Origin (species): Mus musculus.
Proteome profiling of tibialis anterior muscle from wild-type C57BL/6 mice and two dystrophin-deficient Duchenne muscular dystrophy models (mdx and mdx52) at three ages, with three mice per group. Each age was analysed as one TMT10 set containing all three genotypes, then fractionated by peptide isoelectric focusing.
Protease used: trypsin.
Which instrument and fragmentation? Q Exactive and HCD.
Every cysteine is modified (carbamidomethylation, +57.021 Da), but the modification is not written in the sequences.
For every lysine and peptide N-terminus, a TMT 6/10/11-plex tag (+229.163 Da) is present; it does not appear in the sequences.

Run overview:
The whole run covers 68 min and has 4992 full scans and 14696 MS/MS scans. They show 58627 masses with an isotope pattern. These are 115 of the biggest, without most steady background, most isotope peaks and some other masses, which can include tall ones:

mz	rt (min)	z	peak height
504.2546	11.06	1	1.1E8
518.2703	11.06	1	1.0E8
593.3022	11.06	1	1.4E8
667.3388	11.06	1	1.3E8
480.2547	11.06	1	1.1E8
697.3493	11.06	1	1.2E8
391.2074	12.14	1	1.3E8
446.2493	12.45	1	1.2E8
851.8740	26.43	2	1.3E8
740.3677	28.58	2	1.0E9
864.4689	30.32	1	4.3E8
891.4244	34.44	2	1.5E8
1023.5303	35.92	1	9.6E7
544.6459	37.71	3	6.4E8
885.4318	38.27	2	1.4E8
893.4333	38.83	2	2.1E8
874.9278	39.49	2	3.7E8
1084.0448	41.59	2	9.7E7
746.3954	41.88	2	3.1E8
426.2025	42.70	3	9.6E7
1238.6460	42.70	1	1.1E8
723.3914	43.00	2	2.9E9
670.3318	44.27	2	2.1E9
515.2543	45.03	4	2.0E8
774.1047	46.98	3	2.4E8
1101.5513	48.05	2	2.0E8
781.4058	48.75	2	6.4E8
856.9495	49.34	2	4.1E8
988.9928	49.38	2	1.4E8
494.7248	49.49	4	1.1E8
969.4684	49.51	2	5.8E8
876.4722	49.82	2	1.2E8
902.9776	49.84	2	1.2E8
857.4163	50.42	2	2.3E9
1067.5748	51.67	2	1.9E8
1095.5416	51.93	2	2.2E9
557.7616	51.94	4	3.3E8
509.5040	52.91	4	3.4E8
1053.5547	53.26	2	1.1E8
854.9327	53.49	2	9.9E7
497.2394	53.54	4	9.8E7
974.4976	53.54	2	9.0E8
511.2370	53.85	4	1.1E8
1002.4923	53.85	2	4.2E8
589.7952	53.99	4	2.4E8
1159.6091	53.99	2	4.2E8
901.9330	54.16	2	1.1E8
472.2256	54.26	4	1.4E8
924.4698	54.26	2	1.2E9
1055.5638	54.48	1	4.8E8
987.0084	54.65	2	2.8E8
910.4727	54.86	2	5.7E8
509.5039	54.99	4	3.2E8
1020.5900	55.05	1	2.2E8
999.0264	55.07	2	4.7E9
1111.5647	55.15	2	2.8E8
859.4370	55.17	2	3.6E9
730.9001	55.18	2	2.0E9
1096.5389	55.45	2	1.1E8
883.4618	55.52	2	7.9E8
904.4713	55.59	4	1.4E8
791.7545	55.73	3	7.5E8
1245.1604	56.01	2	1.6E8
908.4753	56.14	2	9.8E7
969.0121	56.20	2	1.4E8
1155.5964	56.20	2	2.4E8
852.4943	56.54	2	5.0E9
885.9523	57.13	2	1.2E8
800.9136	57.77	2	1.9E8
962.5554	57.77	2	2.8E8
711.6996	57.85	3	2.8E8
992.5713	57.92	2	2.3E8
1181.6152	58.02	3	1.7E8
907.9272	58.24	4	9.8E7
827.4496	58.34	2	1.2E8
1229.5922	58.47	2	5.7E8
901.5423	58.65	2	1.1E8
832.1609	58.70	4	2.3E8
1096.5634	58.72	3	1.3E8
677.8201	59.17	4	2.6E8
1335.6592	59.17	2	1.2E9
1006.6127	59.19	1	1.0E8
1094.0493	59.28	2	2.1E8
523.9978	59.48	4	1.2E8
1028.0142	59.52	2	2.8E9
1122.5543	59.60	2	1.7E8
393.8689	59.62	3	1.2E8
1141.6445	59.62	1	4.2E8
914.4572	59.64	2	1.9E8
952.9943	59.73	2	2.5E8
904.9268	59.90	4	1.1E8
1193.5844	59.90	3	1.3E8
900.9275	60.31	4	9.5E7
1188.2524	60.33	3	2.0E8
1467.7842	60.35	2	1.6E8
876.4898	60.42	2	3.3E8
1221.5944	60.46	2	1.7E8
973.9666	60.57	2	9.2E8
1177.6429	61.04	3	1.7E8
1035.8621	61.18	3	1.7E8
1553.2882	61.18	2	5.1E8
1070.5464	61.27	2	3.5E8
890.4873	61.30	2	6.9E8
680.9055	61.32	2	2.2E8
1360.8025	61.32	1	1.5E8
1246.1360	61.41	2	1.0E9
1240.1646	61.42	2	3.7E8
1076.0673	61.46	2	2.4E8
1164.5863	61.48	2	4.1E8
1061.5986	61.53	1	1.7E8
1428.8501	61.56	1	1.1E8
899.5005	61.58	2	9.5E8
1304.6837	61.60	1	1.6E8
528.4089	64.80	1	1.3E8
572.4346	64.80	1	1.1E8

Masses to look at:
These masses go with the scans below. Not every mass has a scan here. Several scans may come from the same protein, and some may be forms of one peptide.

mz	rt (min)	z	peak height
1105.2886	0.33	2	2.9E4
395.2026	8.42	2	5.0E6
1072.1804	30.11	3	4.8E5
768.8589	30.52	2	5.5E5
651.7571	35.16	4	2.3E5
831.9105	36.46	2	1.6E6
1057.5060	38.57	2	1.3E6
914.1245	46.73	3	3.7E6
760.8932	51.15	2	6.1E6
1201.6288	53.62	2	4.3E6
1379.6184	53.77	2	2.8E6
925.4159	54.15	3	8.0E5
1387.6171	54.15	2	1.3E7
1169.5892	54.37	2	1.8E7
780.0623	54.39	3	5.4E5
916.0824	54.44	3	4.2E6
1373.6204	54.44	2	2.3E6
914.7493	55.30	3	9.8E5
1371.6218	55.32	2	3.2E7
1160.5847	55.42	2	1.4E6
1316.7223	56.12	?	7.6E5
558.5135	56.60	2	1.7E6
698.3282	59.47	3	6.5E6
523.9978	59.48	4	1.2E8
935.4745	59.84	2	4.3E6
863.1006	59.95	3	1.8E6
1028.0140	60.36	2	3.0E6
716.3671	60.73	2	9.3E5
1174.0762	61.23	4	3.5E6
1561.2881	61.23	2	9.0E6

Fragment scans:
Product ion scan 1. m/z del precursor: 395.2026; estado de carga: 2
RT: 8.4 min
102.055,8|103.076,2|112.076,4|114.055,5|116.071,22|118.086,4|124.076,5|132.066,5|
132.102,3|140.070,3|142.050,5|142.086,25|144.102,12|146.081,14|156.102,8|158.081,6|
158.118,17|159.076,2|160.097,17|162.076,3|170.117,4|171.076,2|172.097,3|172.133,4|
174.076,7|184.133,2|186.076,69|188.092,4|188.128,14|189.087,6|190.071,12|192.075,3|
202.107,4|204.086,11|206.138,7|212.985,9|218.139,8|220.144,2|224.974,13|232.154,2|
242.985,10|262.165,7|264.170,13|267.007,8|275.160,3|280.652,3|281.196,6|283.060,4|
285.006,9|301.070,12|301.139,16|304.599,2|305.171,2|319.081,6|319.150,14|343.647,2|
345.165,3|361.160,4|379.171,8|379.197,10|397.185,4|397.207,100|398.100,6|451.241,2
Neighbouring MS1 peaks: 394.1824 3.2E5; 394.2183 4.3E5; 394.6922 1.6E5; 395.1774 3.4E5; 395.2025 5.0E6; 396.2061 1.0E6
Matches: unidentified

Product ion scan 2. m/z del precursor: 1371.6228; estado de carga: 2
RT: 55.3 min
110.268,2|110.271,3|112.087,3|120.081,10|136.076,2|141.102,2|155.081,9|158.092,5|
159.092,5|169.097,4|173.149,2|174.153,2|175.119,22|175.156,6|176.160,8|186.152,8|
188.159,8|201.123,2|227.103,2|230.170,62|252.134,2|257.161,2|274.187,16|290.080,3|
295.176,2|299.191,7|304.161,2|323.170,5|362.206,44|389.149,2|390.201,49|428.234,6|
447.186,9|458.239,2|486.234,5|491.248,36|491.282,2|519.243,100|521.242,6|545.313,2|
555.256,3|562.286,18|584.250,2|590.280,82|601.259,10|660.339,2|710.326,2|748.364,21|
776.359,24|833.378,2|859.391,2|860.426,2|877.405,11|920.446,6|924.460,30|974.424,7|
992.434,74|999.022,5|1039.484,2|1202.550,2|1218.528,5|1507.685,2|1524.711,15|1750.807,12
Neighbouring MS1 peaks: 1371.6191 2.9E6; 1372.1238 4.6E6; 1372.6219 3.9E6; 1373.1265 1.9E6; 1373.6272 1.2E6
Matches:
1) CEAWTDPEPGPAYDLTFCEVR (99%)
Protein: Myomesin 2 (Myom2, Q14BI5)
Peaks accounted for: 112.087 -> R-NH3 immonium; 120.081 -> F immonium; 136.076 -> Y immonium; 141.102 -> int. PA-CO; 155.081 -> int. PG; 158.092 -> y1-NH3; 159.092 -> W immonium; 169.097 -> int. PA; 175.119 -> y1; 227.103 -> int. PE; 230.170 -> intact tag; 252.134 -> int. PGP; 257.161 -> y2-NH3; 274.187 -> y2; 290.080 -> int. CE; 323.170 -> int. PGPA; 362.206 -> a1; 389.149 -> int. CEV; 390.201 -> b1; 447.186 -> int. PAYD; 486.234 -> int. PGPAY; 491.248 -> a2; 519.243 -> b2; 562.286 -> a3; 590.280 -> b3; 601.259 -> int. PGPAYD; 710.326 -> y5; 748.364 -> a4; 776.359 -> b4; 859.391 -> b5-H2O; 877.405 -> b5; 924.460 -> y7; 974.424 -> b6-H2O; 992.434 -> b6; 1039.484 -> y8; 1202.550 -> y9; 1218.528 -> b8; 1507.685 -> y13-NH3; 1524.711 -> y13; 1750.807 -> y15

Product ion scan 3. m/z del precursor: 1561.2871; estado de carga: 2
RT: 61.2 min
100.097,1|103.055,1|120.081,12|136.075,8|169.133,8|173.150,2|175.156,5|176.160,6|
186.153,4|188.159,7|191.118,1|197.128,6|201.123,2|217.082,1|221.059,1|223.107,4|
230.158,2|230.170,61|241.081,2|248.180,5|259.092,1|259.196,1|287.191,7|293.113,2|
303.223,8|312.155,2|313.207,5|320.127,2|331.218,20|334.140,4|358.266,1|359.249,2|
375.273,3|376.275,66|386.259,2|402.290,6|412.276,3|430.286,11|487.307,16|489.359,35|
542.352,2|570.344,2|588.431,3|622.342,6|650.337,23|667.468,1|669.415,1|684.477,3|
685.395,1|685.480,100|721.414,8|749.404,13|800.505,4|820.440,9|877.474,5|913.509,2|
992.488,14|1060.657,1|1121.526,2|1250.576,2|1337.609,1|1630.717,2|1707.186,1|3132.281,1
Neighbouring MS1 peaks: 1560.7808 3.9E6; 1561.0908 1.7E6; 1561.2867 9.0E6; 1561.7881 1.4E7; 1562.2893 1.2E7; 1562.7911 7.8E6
Matches:
1) TVGM(diox)VAGDEESYEVFADLFDPVIK (90%)
Protein: Creatine kinase S-type, mitochondrial (Ckmt2, Q6P8J7)
Peaks accounted for: 120.081 -> F immonium; 136.075 -> Y immonium; 169.133 -> int. PV-CO; 197.128 -> int. PV; 217.082 -> int. ES; 221.059 -> int. GM(diox); 230.170 -> intact tag; 241.081 -> int. EE-H2O; 259.092 -> int. EE; 293.113 -> int. YE; 303.223 -> a1; 312.155 -> int. DPV; 320.127 -> int. VGM(diox); 331.218 -> b1; 334.140 -> int. M(diox)VA; 358.266 -> y1-H2O; 359.249 -> y1-NH3; 376.275 -> y1; 402.290 -> a2; 412.276 -> b2-H2O; 430.286 -> b2; 487.307 -> b3; 489.359 -> y2; 588.431 -> y3; 622.342 -> a4; 650.337 -> b4; 667.468 -> y4-H2O; 685.480 -> y4; 721.414 -> a5; 749.404 -> b5; 800.505 -> y5; 820.440 -> b6; 992.488 -> b8; 1060.657 -> y7; 1121.526 -> b9; 1250.576 -> b10; 1337.609 -> b11

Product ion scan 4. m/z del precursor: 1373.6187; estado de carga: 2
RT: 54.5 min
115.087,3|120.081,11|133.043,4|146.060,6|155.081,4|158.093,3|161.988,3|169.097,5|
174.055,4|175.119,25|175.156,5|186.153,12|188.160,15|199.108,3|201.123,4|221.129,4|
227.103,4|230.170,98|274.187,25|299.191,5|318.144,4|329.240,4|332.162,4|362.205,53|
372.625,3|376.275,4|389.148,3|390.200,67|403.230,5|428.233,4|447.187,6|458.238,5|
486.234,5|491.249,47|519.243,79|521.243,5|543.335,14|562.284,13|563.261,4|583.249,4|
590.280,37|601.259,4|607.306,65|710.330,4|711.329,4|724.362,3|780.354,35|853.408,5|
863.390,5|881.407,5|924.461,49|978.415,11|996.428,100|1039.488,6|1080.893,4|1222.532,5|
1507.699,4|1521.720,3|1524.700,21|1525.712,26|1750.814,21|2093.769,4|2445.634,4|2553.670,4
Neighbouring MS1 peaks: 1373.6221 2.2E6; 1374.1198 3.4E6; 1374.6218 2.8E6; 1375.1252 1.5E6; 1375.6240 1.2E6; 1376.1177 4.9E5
Relative to scan 2, this peptide measures about 3.99 Da heavier. Shared peaks include scan 2's b2, b3, y1, y2, y5, y7, y8 and y15. Moved by the same mass: that scan's b4 to 780.354, b5 to 881.407, b6 to 996.428, b8 to 1222.532.
Matches:
1) CEAW(kyn)TDPEPGPAYDLTFCEVR (90%)
Protein: Myomesin 2 (Myom2, Q14BI5)
Peaks accounted for: 120.081 -> F immonium; 133.043 -> C(cam) immonium; 155.081 -> int. PG; 158.093 -> y1-NH3; 169.097 -> int. PA; 175.119 -> y1; 199.108 -> int. PE-CO; 227.103 -> int. PE; 230.170 -> intact tag; 274.187 -> y2; 332.162 -> int. PAY; 362.205 -> a1; 389.148 -> int. CEV; 390.200 -> b1; 403.230 -> y3; 447.187 -> int. PAYD; 486.234 -> int. PGPAY; 491.249 -> a2; 519.243 -> b2; 562.284 -> a3; 563.261 -> y4; 590.280 -> b3; 601.259 -> int. PGPAYD; 710.330 -> y5; 780.354 -> b4; 853.408 -> a5; 863.390 -> b5-H2O; 881.407 -> b5; 924.461 -> y7; 978.415 -> b6-H2O; 996.428 -> b6; 1039.488 -> y8; 1222.532 -> b8; 1507.699 -> y13-NH3; 1750.814 -> y15

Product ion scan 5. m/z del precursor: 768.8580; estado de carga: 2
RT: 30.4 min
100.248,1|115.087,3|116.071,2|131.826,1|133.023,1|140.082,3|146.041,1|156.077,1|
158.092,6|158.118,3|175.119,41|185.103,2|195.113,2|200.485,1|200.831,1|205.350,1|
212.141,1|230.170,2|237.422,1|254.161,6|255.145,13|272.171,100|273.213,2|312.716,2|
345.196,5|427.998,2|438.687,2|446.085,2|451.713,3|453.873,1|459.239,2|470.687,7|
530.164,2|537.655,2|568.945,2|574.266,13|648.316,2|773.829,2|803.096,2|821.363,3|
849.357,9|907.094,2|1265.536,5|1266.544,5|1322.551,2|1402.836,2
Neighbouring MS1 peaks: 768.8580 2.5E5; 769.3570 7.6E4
Matches: no confident match

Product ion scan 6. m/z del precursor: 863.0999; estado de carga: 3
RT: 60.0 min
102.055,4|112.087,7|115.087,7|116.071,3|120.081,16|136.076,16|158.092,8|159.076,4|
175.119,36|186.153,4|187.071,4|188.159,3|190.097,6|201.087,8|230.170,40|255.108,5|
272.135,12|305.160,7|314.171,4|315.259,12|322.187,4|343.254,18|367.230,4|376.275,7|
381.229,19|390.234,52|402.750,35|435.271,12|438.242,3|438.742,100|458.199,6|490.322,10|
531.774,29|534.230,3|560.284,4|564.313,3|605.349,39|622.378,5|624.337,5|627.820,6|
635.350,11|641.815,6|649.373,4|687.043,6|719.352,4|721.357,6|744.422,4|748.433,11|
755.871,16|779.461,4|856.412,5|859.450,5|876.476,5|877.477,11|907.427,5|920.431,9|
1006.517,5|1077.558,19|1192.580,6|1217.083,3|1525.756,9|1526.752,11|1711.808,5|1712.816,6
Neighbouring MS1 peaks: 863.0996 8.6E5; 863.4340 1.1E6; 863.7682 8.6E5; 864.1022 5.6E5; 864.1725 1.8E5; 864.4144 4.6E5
Matches:
1) IFDRN(deam)ADGYIDAEELAEIFR (99%)
Protein: Troponin C, skeletal muscle (Tnnc2, P20801)
Peaks accounted for: 102.055 -> E immonium; 112.087 -> R-NH3 immonium; 120.081 -> F immonium; 136.076 -> Y immonium; 158.092 -> y1-NH3; 159.076 -> int. N(deam)A-CO; 175.119 -> y1; 187.071 -> int. N(deam)A; 201.087 -> int. AE; 230.170 -> intact tag; 272.135 -> int. DR; 305.160 -> y2-NH3; 314.171 -> int. ELA; 315.259 -> a1; 322.187 -> y2; 343.254 -> b1; 381.229 -> b4^2+; 435.271 -> y3; 438.742 -> b5^2+; 458.199 -> int. DRN(deam)A; 490.322 -> b2; 531.774 -> b7^2+; 534.230 -> int. FDRN(deam); 560.284 -> b8^2+; 564.313 -> y4; 605.349 -> b3; 635.350 -> y5; 641.815 -> b9^2+; 744.422 -> b4-NH3; 748.433 -> y6; 755.871 -> b11^2+; 856.412 -> y15^2+; 859.450 -> b5-NH3; 876.476 -> b5; 877.477 -> y7; 920.431 -> b14^2+; 1006.517 -> y8; 1077.558 -> y9; 1192.580 -> y10; 1525.756 -> y13; 1526.752 -> y13 13C; 1711.808 -> y15; 1712.816 -> y15 13C

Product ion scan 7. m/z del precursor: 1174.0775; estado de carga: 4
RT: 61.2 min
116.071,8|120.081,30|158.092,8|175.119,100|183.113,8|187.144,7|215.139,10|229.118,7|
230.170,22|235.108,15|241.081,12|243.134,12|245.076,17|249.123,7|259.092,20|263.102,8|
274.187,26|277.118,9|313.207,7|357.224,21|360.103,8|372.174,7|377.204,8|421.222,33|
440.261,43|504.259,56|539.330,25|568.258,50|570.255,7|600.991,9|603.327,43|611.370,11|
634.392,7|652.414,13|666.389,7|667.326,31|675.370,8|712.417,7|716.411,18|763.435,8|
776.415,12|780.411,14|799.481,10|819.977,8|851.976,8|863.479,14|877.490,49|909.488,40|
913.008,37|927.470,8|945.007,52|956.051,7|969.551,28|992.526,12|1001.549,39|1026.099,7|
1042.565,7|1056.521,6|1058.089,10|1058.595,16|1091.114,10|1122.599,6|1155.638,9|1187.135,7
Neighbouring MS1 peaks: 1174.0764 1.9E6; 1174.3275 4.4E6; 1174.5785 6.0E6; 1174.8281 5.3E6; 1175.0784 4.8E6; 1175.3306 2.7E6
Matches:
1) M(ox)LGQTPTKEELDAIIEEVDEDGSGTIDFEEFLVM(diox)MVR (45%)
2) M(ox)LGQTPTKEELDAIIEEVDEDGSGTIDFEEFLVMM(diox)VR (40%)
The doubt is over which residue is modified.
Protein: Troponin C, skeletal muscle (Tnnc2, P20801)
Fragments explained for the leading candidate: 120.081 -> F immonium; 158.092 -> y1-NH3; 175.119 -> y1; 187.144 -> int. TI-CO; 215.139 -> int. TI; 229.118 -> int. LD; 230.170 -> intact tag; 235.108 -> int. DF-CO; 241.081 -> int. EE-H2O; 243.134 -> int. EL; 245.076 -> int. DE; 249.123 -> int. FE-CO; 259.092 -> int. EE; 263.102 -> int. DF; 274.187 -> y2; 277.118 -> int. FE; 360.103 -> int. DED; 372.174 -> int. EEL; 377.204 -> b1; 568.258 -> y4; 611.370 -> b4-CH4SO; 666.389 -> b8^2+; 667.326 -> y5; 675.370 -> b4; 712.417 -> b5-CH4SO; 776.415 -> b5; 780.411 -> y6; 851.976 -> b11^2+; 909.488 -> b12^2+; 927.470 -> y7; 945.007 -> b13^2+; 1001.549 -> b14^2+; 1056.521 -> y8; 1058.089 -> b15^2+; 1058.595 -> b15^2+ 13C; 1187.135 -> b17^2+

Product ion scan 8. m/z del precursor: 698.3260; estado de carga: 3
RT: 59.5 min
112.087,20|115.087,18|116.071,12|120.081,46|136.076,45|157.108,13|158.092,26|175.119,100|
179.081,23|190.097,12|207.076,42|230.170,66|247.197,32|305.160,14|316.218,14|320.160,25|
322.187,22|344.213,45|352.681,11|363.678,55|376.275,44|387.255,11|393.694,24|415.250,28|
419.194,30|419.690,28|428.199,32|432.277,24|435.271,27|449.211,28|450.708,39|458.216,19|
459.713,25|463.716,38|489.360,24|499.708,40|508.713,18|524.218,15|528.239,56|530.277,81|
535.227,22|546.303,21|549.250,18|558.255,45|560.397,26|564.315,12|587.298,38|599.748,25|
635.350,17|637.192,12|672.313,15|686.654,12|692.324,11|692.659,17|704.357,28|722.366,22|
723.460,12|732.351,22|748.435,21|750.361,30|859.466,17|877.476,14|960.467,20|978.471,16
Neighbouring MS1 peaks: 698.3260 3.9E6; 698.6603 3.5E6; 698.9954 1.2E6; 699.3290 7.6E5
Relative to scan 6, this peptide measures about 494.32 Da lighter. Recurring here: scan 6's y1, y2, y3, y4, y5, y6 and y7.
Matches:
1) NADGYIDAEELAEIFR, carrying a calcium ion in place of two protons (+37.947 Da) at an undetermined site (90%)
Protein: Troponin C, skeletal muscle (Tnnc2, P20801)
Peaks accounted for: 112.087 -> R-NH3 immonium; 120.081 -> F immonium; 136.076 -> Y immonium; 157.108 -> y1-H2O; 158.092 -> y1-NH3; 175.119 -> y1; 230.170 -> intact tag; 305.160 -> y2-NH3; 316.218 -> a1; 322.187 -> y2; 344.213 -> b1; 387.255 -> a2; 415.250 -> b2; 435.271 -> y3; 530.277 -> b3; 546.303 -> y4-H2O; 549.250 -> y9-H2O^2+; 558.255 -> y9^2+; 564.315 -> y4; 587.298 -> b4; 635.350 -> y5; 672.313 -> y11^2+; 692.324 -> parent-H2O^3+; 692.659 -> parent-NH3^3+; 722.366 -> a5; 732.351 -> b5-H2O; 748.435 -> y6; 750.361 -> b5; 859.466 -> y7-H2O; 877.476 -> y7; 960.467 -> b7-H2O; 978.471 -> b7

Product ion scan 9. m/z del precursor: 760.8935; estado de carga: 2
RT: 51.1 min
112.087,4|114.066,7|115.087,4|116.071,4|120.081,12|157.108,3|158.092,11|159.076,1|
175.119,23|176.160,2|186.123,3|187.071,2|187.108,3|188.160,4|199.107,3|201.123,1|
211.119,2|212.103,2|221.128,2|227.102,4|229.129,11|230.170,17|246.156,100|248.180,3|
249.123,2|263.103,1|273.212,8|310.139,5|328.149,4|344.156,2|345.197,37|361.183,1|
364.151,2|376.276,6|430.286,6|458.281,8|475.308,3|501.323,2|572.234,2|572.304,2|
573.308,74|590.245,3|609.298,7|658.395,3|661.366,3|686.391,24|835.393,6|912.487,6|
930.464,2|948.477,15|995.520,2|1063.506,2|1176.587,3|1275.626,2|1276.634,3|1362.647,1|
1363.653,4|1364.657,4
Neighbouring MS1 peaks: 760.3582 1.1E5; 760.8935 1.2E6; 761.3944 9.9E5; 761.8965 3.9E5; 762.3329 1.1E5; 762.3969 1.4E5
Matches:
1) DIDLPETFDAR (99%)
Protein: Cathepsin B (Ctsb, P10605)
Peaks accounted for: 112.087 -> R-NH3 immonium; 120.081 -> F immonium; 157.108 -> y1-H2O; 158.092 -> y1-NH3; 159.076 -> int. DA-CO; 175.119 -> y1; 187.071 -> int. DA; 199.107 -> int. PE-CO; 221.128 -> int. TF-CO; 227.102 -> int. PE; 229.129 -> y2-NH3; 230.170 -> intact tag; 246.156 -> y2; 249.123 -> int. TF; 263.103 -> int. FD; 310.139 -> int. PET-H2O; 328.149 -> int. PET; 344.156 -> y3-NH3; 345.197 -> b1; 361.183 -> y3; 364.151 -> int. TFD; 430.286 -> a2; 458.281 -> b2; 573.308 -> b3; 590.245 -> int. PETFD; 609.298 -> y5; 658.395 -> a4; 686.391 -> b4; 835.393 -> y7; 912.487 -> b6; 930.464 -> y8-H2O; 948.477 -> y8; 995.520 -> b7-H2O; 1063.506 -> y9; 1176.587 -> y10; 1275.626 -> b9; 1276.634 -> b9 13C

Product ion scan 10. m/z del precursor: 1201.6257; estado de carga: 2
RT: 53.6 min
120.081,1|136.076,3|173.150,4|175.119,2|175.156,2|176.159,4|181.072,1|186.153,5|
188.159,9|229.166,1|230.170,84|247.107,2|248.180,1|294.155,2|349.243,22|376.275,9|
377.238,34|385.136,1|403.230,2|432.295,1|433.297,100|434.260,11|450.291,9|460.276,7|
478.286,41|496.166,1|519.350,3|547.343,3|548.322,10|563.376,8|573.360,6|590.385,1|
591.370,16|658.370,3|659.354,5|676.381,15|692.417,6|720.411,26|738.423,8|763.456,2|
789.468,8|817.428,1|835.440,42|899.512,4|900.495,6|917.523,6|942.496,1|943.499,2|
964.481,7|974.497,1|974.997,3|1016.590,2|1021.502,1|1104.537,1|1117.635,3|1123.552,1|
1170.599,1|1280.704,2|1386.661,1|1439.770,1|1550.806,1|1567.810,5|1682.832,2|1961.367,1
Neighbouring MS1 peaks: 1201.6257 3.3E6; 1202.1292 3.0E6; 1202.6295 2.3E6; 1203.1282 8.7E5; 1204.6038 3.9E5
Matches:
1) FTIEN(deam)EGTYTVQIQDGK (99%)
Protein: Myomesin 2 (Myom2, Q14BI5)
Peaks accounted for: 120.081 -> F immonium; 136.076 -> Y immonium; 230.170 -> intact tag; 349.243 -> a1; 376.275 -> y1; 377.238 -> b1; 433.297 -> y2; 450.291 -> a2; 460.276 -> b2-H2O; 478.286 -> b2; 548.322 -> y3; 563.376 -> a3; 573.360 -> b3-H2O; 591.370 -> b3; 658.370 -> y4-H2O; 659.354 -> y4-NH3; 676.381 -> y4; 692.417 -> a4; 720.411 -> b4; 789.468 -> y5; 817.428 -> b5-H2O; 835.440 -> b5; 899.512 -> y6-H2O; 900.495 -> y6-NH3; 917.523 -> y6; 964.481 -> b6; 1016.590 -> y7; 1021.502 -> b7; 1104.537 -> b8-H2O; 1117.635 -> y8; 1280.704 -> y9; 1386.661 -> b10; 1567.810 -> y12; 1682.832 -> y13

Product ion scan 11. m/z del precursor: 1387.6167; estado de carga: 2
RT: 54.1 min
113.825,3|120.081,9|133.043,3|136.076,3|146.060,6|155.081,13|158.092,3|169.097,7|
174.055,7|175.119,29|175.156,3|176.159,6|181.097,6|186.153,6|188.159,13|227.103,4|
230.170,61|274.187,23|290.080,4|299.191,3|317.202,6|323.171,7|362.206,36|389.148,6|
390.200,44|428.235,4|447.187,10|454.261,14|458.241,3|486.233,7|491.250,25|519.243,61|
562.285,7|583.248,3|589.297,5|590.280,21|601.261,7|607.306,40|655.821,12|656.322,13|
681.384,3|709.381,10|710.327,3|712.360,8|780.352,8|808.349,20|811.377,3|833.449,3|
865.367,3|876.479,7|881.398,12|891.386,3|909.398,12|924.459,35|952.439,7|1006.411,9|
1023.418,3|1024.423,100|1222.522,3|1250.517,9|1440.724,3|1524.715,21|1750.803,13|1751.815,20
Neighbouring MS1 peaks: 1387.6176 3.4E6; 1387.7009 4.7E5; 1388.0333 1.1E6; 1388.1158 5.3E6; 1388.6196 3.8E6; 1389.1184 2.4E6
Compared with scan 2, the neutral mass is about 31.99 Da heavier. Recurring here: scan 2's b2, b3, y1, y2, y5, y7, y13 and y15. Moved by the same mass: that scan's b4 to 808.349, b5 to 909.398, b6 to 1024.423, b8 to 1250.517.
Matches:
1) CEAW(diox)TDPEPGPAYDLTFCEVR (90%)
Protein: Myomesin 2 (Myom2, Q14BI5)
Peaks accounted for: 120.081 -> F immonium; 133.043 -> C(cam) immonium; 136.076 -> Y immonium; 155.081 -> int. PG; 158.092 -> y1-NH3; 169.097 -> int. PA; 175.119 -> y1; 227.103 -> int. PE; 230.170 -> intact tag; 274.187 -> y2; 290.080 -> int. CE; 323.171 -> int. PGPA; 362.206 -> a1; 389.148 -> int. CEV; 390.200 -> b1; 447.187 -> int. PAYD; 486.233 -> int. PGPAY; 491.250 -> a2; 519.243 -> b2; 562.285 -> a3; 590.280 -> b3; 601.261 -> int. PGPAYD; 710.327 -> y5; 780.352 -> a4; 808.349 -> b4; 811.377 -> y6; 881.398 -> a5; 891.386 -> b5-H2O; 909.398 -> b5; 924.459 -> y7; 1006.411 -> b6-H2O; 1024.423 -> b6; 1222.522 -> a8; 1250.517 -> b8; 1524.715 -> y13; 1750.803 -> y15; 1751.815 -> y15 13C

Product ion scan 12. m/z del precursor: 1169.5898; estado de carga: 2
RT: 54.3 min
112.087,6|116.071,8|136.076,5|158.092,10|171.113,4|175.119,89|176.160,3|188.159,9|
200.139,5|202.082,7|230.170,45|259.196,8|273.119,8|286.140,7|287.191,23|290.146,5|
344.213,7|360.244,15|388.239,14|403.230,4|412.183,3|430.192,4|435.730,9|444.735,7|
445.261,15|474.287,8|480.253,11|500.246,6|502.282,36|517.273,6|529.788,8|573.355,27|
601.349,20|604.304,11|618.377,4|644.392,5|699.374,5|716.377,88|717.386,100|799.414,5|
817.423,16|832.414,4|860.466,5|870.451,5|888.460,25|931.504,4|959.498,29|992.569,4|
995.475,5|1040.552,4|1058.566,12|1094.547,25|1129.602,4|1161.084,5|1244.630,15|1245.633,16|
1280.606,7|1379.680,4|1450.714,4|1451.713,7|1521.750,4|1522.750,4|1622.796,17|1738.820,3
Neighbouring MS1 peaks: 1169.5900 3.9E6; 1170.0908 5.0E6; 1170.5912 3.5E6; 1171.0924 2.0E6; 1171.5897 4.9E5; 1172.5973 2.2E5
Matches:
1) GTGGVDTAAVADVYDISNIDR (99%)
Protein: Creatine kinase S-type, mitochondrial (Ckmt2, Q6P8J7)
Peaks accounted for: 112.087 -> R-NH3 immonium; 136.076 -> Y immonium; 158.092 -> y1-NH3; 171.113 -> int. AV; 175.119 -> y1; 202.082 -> int. SN; 230.170 -> intact tag; 259.196 -> a1; 273.119 -> y2-NH3; 286.140 -> int. VAD; 287.191 -> b1; 290.146 -> y2; 360.244 -> a2; 388.239 -> b2; 403.230 -> y3; 430.192 -> int. DISN; 445.261 -> b3; 474.287 -> a4; 500.246 -> y4-NH3; 502.282 -> b4; 517.273 -> y4; 573.355 -> a5; 601.349 -> b5; 604.304 -> y5; 699.374 -> y6-H2O; 716.377 -> b6; 717.386 -> y6; 799.414 -> b7-H2O; 817.423 -> b7; 832.414 -> y7; 860.466 -> a8; 870.451 -> b8-H2O; 888.460 -> b8; 931.504 -> a9; 959.498 -> b9; 995.475 -> y8; 1040.552 -> b10-H2O; 1058.566 -> b10; 1094.547 -> y9; 1129.602 -> b11; 1161.084 -> parent-NH3^2+; 1244.630 -> b12; 1245.633 -> b12 13C; 1280.606 -> y11; 1379.680 -> y12; 1450.714 -> y13; 1521.750 -> y14; 1522.750 -> y14 13C; 1622.796 -> y15

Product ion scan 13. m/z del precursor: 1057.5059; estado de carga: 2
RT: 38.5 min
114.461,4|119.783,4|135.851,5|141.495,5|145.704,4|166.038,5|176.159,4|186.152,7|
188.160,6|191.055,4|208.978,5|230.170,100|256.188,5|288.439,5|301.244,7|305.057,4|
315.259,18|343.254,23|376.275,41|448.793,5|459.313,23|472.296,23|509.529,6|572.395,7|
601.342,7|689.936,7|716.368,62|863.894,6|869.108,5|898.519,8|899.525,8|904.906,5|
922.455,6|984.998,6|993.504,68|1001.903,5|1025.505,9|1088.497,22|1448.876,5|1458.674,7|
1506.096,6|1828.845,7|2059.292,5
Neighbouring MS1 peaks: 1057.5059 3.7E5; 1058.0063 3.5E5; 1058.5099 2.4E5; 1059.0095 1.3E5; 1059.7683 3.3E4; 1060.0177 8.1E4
Matches:
1) LEEDQEDM(ox)NELM(ox)K (99%)
Protein: Unconventional myosin-XVIIIa (Myo18a, Q9JMH9)
Peaks accounted for: 230.170 -> intact tag; 315.259 -> a1; 343.254 -> b1; 376.275 -> y1; 459.313 -> y2-CH4SO; 472.296 -> b2; 572.395 -> y3-CH4SO; 601.342 -> b3; 716.368 -> b4; 1025.505 -> parent-CH4SO^2+; 1088.497 -> b7

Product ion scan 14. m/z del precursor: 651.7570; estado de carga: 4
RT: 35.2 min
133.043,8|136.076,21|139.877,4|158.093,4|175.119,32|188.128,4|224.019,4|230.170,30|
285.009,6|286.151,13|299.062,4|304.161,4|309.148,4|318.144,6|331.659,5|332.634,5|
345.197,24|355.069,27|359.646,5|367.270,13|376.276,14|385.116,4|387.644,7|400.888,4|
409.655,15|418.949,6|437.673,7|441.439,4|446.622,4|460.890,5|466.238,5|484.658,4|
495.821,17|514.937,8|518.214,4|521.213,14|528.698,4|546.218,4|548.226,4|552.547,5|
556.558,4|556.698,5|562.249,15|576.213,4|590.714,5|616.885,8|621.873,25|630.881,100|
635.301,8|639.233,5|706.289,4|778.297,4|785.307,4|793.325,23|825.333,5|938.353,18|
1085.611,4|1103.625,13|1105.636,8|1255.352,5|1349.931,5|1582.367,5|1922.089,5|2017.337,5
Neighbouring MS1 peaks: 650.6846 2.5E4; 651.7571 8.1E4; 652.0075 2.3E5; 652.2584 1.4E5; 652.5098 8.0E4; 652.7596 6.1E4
Matches: no confident match

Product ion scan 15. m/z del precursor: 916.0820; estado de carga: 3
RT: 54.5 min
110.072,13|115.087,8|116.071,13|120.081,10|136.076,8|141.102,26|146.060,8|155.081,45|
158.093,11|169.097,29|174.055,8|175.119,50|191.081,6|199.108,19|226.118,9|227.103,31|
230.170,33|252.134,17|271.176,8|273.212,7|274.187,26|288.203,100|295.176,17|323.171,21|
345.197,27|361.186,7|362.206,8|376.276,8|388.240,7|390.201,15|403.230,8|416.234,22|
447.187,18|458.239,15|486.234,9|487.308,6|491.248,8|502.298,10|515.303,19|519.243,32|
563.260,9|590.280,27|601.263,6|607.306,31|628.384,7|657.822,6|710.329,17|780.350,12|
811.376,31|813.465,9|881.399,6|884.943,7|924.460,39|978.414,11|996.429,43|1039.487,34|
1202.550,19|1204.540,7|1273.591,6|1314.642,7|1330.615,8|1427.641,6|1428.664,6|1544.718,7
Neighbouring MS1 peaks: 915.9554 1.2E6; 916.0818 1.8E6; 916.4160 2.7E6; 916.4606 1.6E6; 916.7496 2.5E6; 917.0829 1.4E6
The same neutral mass as scan 4, at another charge and at about the same time. Shared peaks include that scan's b6, y1, y2, y3, y4, y5, y7 and y8.
Matches:
1) CEAW(kyn)TDPEPGPAYDLTFCEVR (90%)
Protein: Myomesin 2 (Myom2, Q14BI5)
Peaks accounted for: 120.081 -> F immonium; 136.076 -> Y immonium; 141.102 -> int. PA-CO; 155.081 -> int. PG; 158.093 -> y1-NH3; 169.097 -> int. PA; 175.119 -> y1; 199.108 -> int. PE-CO; 226.118 -> int. GPA; 227.103 -> int. PE; 230.170 -> intact tag; 252.134 -> int. PGP; 274.187 -> y2; 323.171 -> int. PGPA; 362.206 -> a1; 390.201 -> b1; 403.230 -> y3; 447.187 -> int. PAYD; 486.234 -> int. PGPAY; 491.248 -> a2; 519.243 -> b2; 563.260 -> y4; 590.280 -> b3; 601.263 -> int. PGPAYD; 710.329 -> y5; 780.350 -> b4; 811.376 -> y6; 881.399 -> b5; 924.460 -> y7; 978.414 -> b6-H2O; 996.429 -> b6; 1039.487 -> y8; 1202.550 -> y9; 1273.591 -> y10

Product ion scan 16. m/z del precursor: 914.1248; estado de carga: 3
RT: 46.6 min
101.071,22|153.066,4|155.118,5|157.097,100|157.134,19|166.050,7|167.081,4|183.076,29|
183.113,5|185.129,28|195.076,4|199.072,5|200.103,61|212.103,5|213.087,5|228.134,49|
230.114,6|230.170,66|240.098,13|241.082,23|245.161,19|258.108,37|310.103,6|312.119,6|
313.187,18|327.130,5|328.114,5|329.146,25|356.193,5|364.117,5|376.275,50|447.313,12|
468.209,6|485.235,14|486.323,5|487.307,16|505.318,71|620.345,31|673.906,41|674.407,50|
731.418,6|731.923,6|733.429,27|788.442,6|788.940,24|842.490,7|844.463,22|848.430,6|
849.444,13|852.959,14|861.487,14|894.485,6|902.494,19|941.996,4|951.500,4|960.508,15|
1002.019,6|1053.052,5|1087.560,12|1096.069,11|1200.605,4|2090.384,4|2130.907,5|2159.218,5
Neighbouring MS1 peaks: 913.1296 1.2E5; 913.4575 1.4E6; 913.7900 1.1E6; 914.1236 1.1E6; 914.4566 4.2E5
Matches:
1) QESTM(ox)DVENDKQQLDEK (90%)
Protein: Myosin-1 (Myh1, Q5SX40)
Peaks accounted for: 101.071 -> Q immonium; 230.170 -> intact tag; 364.117 -> int. TM(ox)D; 376.275 -> y1; 485.235 -> int. QQLD; 487.307 -> y2-H2O; 505.318 -> y2; 620.345 -> y3; 673.906 -> y7^2+; 674.407 -> y7^2+ 13C; 731.418 -> y8^2+; 731.923 -> y8^2+ 13C; 733.429 -> y4; 788.442 -> y9^2+; 844.463 -> y5-NH3; 852.959 -> y10^2+; 861.487 -> y5; 902.494 -> y11^2+; 951.500 -> y12-NH3^2+

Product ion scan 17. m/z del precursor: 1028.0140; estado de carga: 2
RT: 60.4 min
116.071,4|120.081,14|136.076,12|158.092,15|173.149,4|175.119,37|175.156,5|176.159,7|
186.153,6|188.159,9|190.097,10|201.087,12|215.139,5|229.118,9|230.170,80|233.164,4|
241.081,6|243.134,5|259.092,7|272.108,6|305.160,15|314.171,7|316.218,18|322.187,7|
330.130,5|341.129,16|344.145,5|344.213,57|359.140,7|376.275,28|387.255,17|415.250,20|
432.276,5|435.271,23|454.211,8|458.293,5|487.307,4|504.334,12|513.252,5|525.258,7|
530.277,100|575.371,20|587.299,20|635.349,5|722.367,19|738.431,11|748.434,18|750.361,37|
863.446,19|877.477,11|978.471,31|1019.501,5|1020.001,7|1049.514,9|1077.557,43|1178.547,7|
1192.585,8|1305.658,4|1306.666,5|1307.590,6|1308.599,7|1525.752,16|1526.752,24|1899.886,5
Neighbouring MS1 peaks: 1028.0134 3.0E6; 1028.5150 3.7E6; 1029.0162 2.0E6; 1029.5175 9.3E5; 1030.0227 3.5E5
Compared with scan 8, this peptide measures about 37.94 Da lighter. Shared peaks include that scan's b5, b7, y1, y2, y3, y5, y6 and y7.
Matches:
1) NADGYIDAEELAEIFR (99%)
Protein: Troponin C, skeletal muscle (Tnnc2, P20801)
Peaks accounted for: 120.081 -> F immonium; 136.076 -> Y immonium; 158.092 -> y1-NH3; 175.119 -> y1; 201.087 -> int. AE; 215.139 -> int. EL-CO; 229.118 -> int. ID; 230.170 -> intact tag; 241.081 -> int. EE-H2O; 243.134 -> int. EL; 259.092 -> int. EE; 305.160 -> y2-NH3; 314.171 -> int. ELA; 316.218 -> a1; 322.187 -> y2; 330.130 -> int. AEE; 344.213 -> b1; 387.255 -> a2; 415.250 -> b2; 435.271 -> y3; 513.252 -> b3-NH3; 530.277 -> b3; 587.299 -> b4; 635.349 -> y5; 722.367 -> a5; 748.434 -> y6; 750.361 -> b5; 863.446 -> b6; 877.477 -> y7; 978.471 -> b7; 1019.501 -> parent-NH3^2+; 1020.001 -> parent-NH3^2+ 13C; 1049.514 -> b8; 1077.557 -> y9; 1178.547 -> b9; 1192.585 -> y10; 1305.658 -> y11; 1306.666 -> y11 13C; 1307.590 -> b10; 1308.599 -> b10 13C; 1525.752 -> y13; 1526.752 -> y13 13C

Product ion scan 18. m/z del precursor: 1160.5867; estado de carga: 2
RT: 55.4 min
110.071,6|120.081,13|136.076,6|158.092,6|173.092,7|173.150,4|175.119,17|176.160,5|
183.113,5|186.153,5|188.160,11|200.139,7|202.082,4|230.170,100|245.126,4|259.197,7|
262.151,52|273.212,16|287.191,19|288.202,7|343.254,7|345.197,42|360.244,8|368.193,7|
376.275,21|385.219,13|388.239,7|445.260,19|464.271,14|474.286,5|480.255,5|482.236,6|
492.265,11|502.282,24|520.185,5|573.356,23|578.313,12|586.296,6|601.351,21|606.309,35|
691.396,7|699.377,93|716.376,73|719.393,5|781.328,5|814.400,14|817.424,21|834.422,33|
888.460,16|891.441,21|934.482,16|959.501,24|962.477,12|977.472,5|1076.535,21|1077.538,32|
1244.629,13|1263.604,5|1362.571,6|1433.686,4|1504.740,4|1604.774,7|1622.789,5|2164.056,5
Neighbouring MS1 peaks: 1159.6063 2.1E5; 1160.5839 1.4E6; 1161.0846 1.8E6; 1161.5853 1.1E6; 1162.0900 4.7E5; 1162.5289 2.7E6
Against scan 12, the neutral mass is about 18.01 Da lighter. Shared peaks include scan 12's b4, b5, b6, b7, b8, b9, b12 and y1. Moved by the same mass: scan 12's y3 to 385.219, y5 to 586.296, y6 to 699.377, y7 to 814.400, y8 to 977.472.
Matches:
1) GTGGVDTAAVADVYDISNID(-h2o)R (90%)
Protein: Creatine kinase S-type, mitochondrial (Ckmt2, Q6P8J7)
Peaks accounted for: 136.076 -> Y immonium; 158.092 -> y1-NH3; 173.092 -> int. TA; 175.119 -> y1; 202.082 -> int. SN; 230.170 -> intact tag; 259.197 -> a1; 287.191 -> b1; 360.244 -> a2; 368.193 -> y3-NH3; 385.219 -> y3; 388.239 -> b2; 445.260 -> b3; 474.286 -> a4; 482.236 -> y4-NH3; 502.282 -> b4; 573.356 -> a5; 586.296 -> y5; 601.351 -> b5; 699.377 -> y6; 716.376 -> b6; 814.400 -> y7; 817.424 -> b7; 888.460 -> b8; 959.501 -> b9; 977.472 -> y8; 1076.535 -> y9; 1244.629 -> b12

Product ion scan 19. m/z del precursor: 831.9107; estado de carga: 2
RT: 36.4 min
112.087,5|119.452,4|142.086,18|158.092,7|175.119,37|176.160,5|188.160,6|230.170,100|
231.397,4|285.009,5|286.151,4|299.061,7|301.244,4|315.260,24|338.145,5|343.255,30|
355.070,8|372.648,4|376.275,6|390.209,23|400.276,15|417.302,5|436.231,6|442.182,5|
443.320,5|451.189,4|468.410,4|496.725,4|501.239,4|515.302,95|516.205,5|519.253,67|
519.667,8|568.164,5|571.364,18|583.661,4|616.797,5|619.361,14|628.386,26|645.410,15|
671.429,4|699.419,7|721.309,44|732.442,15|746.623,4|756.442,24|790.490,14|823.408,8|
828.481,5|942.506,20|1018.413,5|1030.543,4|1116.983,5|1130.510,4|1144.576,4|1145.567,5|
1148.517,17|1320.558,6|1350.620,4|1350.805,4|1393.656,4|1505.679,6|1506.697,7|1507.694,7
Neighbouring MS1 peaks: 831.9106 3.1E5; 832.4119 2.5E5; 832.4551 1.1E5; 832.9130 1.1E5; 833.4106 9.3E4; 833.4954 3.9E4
Matches:
1) LGDLQADSDESQR (99%)
Protein: Unconventional myosin-XVIIIa (Myo18a, Q9JMH9)
Peaks accounted for: 112.087 -> R-NH3 immonium; 158.092 -> y1-NH3; 175.119 -> y1; 230.170 -> intact tag; 286.151 -> y2-NH3; 315.260 -> a1; 343.255 -> b1; 390.209 -> y3; 400.276 -> b2; 501.239 -> y4-H2O; 515.302 -> b3; 519.253 -> y4; 628.386 -> b4; 721.309 -> y6; 756.442 -> b5; 942.506 -> b7; 1018.413 -> y9-NH3; 1130.510 -> y10-H2O; 1144.576 -> b9; 1148.517 -> y10; 1320.558 -> y12

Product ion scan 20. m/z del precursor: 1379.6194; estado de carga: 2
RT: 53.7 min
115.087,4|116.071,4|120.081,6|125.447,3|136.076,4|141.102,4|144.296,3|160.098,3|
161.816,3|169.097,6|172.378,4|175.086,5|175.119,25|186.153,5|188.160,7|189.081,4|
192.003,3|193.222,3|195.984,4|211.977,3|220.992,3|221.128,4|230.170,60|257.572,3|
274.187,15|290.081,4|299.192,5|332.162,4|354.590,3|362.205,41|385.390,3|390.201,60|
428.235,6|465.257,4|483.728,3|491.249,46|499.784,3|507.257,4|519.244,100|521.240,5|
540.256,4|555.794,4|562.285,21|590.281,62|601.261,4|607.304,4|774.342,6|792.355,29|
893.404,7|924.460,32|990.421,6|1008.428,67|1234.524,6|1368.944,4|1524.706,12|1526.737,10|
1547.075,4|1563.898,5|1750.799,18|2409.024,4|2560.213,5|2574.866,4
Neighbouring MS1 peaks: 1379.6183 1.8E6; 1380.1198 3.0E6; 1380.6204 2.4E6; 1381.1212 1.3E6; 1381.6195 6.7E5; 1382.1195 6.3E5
Relative to scan 2, this peptide measures about 15.99 Da heavier. Recurring here: scan 2's b1, b2, b3, y1, y2, y7, y13 and y15. Moved by the same mass: that scan's b4 to 792.355, b5 to 893.404, b6 to 1008.428, b8 to 1234.524.
Matches:
1) CEAW(ox)TDPEPGPAYDLTFCEVR (90%)
Protein: Myomesin 2 (Myom2, Q14BI5)
Peaks accounted for: 120.081 -> F immonium; 136.076 -> Y immonium; 141.102 -> int. PA-CO; 169.097 -> int. PA; 175.119 -> y1; 230.170 -> intact tag; 274.187 -> y2; 290.081 -> int. CE; 332.162 -> int. PAY; 362.205 -> a1; 390.201 -> b1; 491.249 -> a2; 519.244 -> b2; 562.285 -> a3; 590.281 -> b3; 601.261 -> int. PGPAYD; 774.342 -> b4-H2O; 792.355 -> b4; 893.404 -> b5; 924.460 -> y7; 990.421 -> b6-H2O; 1008.428 -> b6; 1234.524 -> b8; 1524.706 -> y13; 1750.799 -> y15

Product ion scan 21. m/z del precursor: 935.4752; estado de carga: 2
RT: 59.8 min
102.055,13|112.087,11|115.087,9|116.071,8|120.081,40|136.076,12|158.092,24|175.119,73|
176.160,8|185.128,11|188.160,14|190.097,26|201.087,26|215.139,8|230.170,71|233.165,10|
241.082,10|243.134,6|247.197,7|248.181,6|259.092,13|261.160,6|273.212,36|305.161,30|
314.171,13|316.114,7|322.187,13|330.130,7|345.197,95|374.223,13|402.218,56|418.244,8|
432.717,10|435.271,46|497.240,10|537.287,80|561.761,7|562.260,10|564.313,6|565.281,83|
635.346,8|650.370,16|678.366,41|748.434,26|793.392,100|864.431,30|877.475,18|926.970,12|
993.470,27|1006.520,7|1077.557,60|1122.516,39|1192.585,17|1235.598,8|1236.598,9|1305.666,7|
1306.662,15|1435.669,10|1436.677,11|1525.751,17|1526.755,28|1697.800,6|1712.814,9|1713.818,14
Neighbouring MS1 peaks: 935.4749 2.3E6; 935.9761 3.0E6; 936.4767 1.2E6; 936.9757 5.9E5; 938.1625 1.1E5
Compared with scan 17, the neutral mass is about 185.08 Da lighter. The peaks in common include that scan's y3, y5, y6, y7, y9, y10, y11 and y13. Shifted by that mass: that scan's b3 to 345.197 (b1 here), b4 to 402.218 (b2 here), b5 to 565.281 (b3 here), b6 to 678.366 (b4 here), b7 to 793.392 (b5 here).
Matches:
1) DGYIDAEELAEIFR (99%)
Protein: Troponin C, skeletal muscle (Tnnc2, P20801)
Peaks accounted for: 102.055 -> E immonium; 112.087 -> R-NH3 immonium; 120.081 -> F immonium; 136.076 -> Y immonium; 158.092 -> y1-NH3; 175.119 -> y1; 185.128 -> int. LA; 201.087 -> int. AE; 215.139 -> int. EL-CO; 230.170 -> intact tag; 233.165 -> int. IF-CO; 241.082 -> int. EE-H2O; 243.134 -> int. EL; 259.092 -> int. EE; 261.160 -> int. IF; 305.161 -> y2-NH3; 314.171 -> int. ELA; 316.114 -> int. DAE; 322.187 -> y2; 330.130 -> int. AEE; 345.197 -> b1; 374.223 -> a2; 402.218 -> b2; 418.244 -> y3-NH3; 435.271 -> y3; 537.287 -> a3; 564.313 -> y4; 565.281 -> b3; 635.346 -> y5; 650.370 -> a4; 678.366 -> b4; 748.434 -> y6; 793.392 -> b5; 864.431 -> b6; 877.475 -> y7; 926.970 -> parent-NH3^2+; 993.470 -> b7; 1006.520 -> y8; 1077.557 -> y9; 1122.516 -> b8; 1192.585 -> y10; 1235.598 -> b9; 1236.598 -> b9 13C; 1305.666 -> y11; 1435.669 -> b11; 1436.677 -> b11 13C; 1525.751 -> y13; 1526.755 -> y13 13C

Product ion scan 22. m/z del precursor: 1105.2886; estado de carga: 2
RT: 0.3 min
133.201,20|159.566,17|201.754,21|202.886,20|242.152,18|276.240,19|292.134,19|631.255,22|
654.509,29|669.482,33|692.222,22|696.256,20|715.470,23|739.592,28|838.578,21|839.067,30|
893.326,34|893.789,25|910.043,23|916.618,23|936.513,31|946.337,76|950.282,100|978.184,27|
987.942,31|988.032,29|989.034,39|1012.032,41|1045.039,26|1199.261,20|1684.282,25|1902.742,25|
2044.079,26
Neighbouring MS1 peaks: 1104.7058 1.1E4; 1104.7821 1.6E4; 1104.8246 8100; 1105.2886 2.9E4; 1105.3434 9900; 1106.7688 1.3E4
Matches: unknown

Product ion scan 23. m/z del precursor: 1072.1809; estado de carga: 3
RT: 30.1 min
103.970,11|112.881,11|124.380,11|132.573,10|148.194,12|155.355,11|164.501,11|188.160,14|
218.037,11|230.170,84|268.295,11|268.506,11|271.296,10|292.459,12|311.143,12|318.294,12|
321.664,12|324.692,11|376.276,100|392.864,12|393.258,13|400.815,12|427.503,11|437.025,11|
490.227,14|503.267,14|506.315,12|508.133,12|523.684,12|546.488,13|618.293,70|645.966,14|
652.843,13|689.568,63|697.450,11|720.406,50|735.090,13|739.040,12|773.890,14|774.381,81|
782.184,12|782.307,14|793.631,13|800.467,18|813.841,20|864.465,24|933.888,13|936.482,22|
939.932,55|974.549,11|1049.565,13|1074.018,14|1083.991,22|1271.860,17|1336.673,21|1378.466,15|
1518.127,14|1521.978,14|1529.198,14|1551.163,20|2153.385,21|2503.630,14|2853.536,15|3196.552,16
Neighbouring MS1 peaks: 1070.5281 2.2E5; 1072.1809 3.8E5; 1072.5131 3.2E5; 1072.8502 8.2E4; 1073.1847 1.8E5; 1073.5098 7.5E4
Matches:
1) SGEN(deam)EAQKEDSEDTGELSESQEK (90%)
Protein: SH3 domain-binding glutamic acid-rich protein (Sh3bgr, Q9WUZ7)
Peaks accounted for: 230.170 -> intact tag; 376.276 -> y1; 503.267 -> b3; 618.293 -> b4; 720.406 -> y4; 774.381 -> b10^2+; 936.482 -> y6; 939.932 -> b13^2+; 1049.565 -> y7; 1336.673 -> y10

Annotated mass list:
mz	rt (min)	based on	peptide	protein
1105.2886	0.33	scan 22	no label	-
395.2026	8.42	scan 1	no label	-
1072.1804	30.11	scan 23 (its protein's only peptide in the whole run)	SGEN(deam)EAQKEDSEDTGELSESQEK	Sh3bgr (rests on one peptide)
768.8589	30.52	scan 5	no label	-
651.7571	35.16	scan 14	no label	-
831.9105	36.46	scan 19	LGDLQADSDESQR	Myo18a
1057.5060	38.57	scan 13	LEEDQEDM(ox)NELM(ox)K	Myo18a
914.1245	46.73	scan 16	QESTM(ox)DVENDKQQLDEK	Myh1
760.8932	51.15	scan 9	DIDLPETFDAR	Ctsb
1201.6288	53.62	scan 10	FTIEN(deam)EGTYTVQIQDGK	Myom2
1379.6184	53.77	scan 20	CEAW(ox)TDPEPGPAYDLTFCEVR	Myom2
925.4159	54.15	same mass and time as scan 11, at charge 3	CEAW(diox)TDPEPGPAYDLTFCEVR	Myom2
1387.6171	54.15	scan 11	CEAW(diox)TDPEPGPAYDLTFCEVR	Myom2
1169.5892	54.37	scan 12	GTGGVDTAAVADVYDISNIDR	Ckmt2
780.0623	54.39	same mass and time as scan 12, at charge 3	GTGGVDTAAVADVYDISNIDR	Ckmt2
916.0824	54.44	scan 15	CEAW(kyn)TDPEPGPAYDLTFCEVR	Myom2
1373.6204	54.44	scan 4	CEAW(kyn)TDPEPGPAYDLTFCEVR	Myom2
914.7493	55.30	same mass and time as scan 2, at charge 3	CEAWTDPEPGPAYDLTFCEVR	Myom2
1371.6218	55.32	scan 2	CEAWTDPEPGPAYDLTFCEVR	Myom2
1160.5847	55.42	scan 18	GTGGVDTAAVADVYDISNID(-h2o)R	Ckmt2
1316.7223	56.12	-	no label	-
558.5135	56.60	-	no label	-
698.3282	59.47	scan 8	NADGYIDAEELAEIFR with a calcium ion in place of two protons (+37.947 Da) (unlocalised)	Tnnc2
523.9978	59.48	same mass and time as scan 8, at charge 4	NADGYIDAEELAEIFR, carrying a calcium ion in place of two protons (+37.947 Da) at an undetermined site	Tnnc2
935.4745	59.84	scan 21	DGYIDAEELAEIFR	Tnnc2
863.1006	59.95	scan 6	IFDRN(deam)ADGYIDAEELAEIFR	Tnnc2
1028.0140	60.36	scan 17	NADGYIDAEELAEIFR	Tnnc2
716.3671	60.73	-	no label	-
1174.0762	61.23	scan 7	M(ox)LGQTPTKEELDAIIEEVDEDGSGTIDFEEFLVM(diox)MVR (site uncertain)	Tnnc2
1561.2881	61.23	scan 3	TVGM(diox)VAGDEESYEVFADLFDPVIK	Ckmt2

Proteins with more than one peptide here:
- Scans 2, 4, 10, 11, 15 and 20: 2 peptides of Myomesin 2 (Myom2, Q14BI5). These scans cover residues 805-825 and 1080-1096 of its 1463 residues.
- Scans 3, 12 and 18: 2 peptides of Creatine kinase S-type, mitochondrial (Ckmt2, Q6P8J7). These scans cover residues 105-128 and 355-375 of its 419 residues.
- Scans 6, 7, 8, 17 and 21: 4 peptides of Troponin C, skeletal muscle (Tnnc2, P20801). These scans cover residues 46-82 and 102-121 of its 160 residues.
- Scans 13 and 19: 2 peptides of Unconventional myosin-XVIIIa (Myo18a, Q9JMH9). These scans cover residues 1407-1419 and 1744-1756 of its 2050 residues.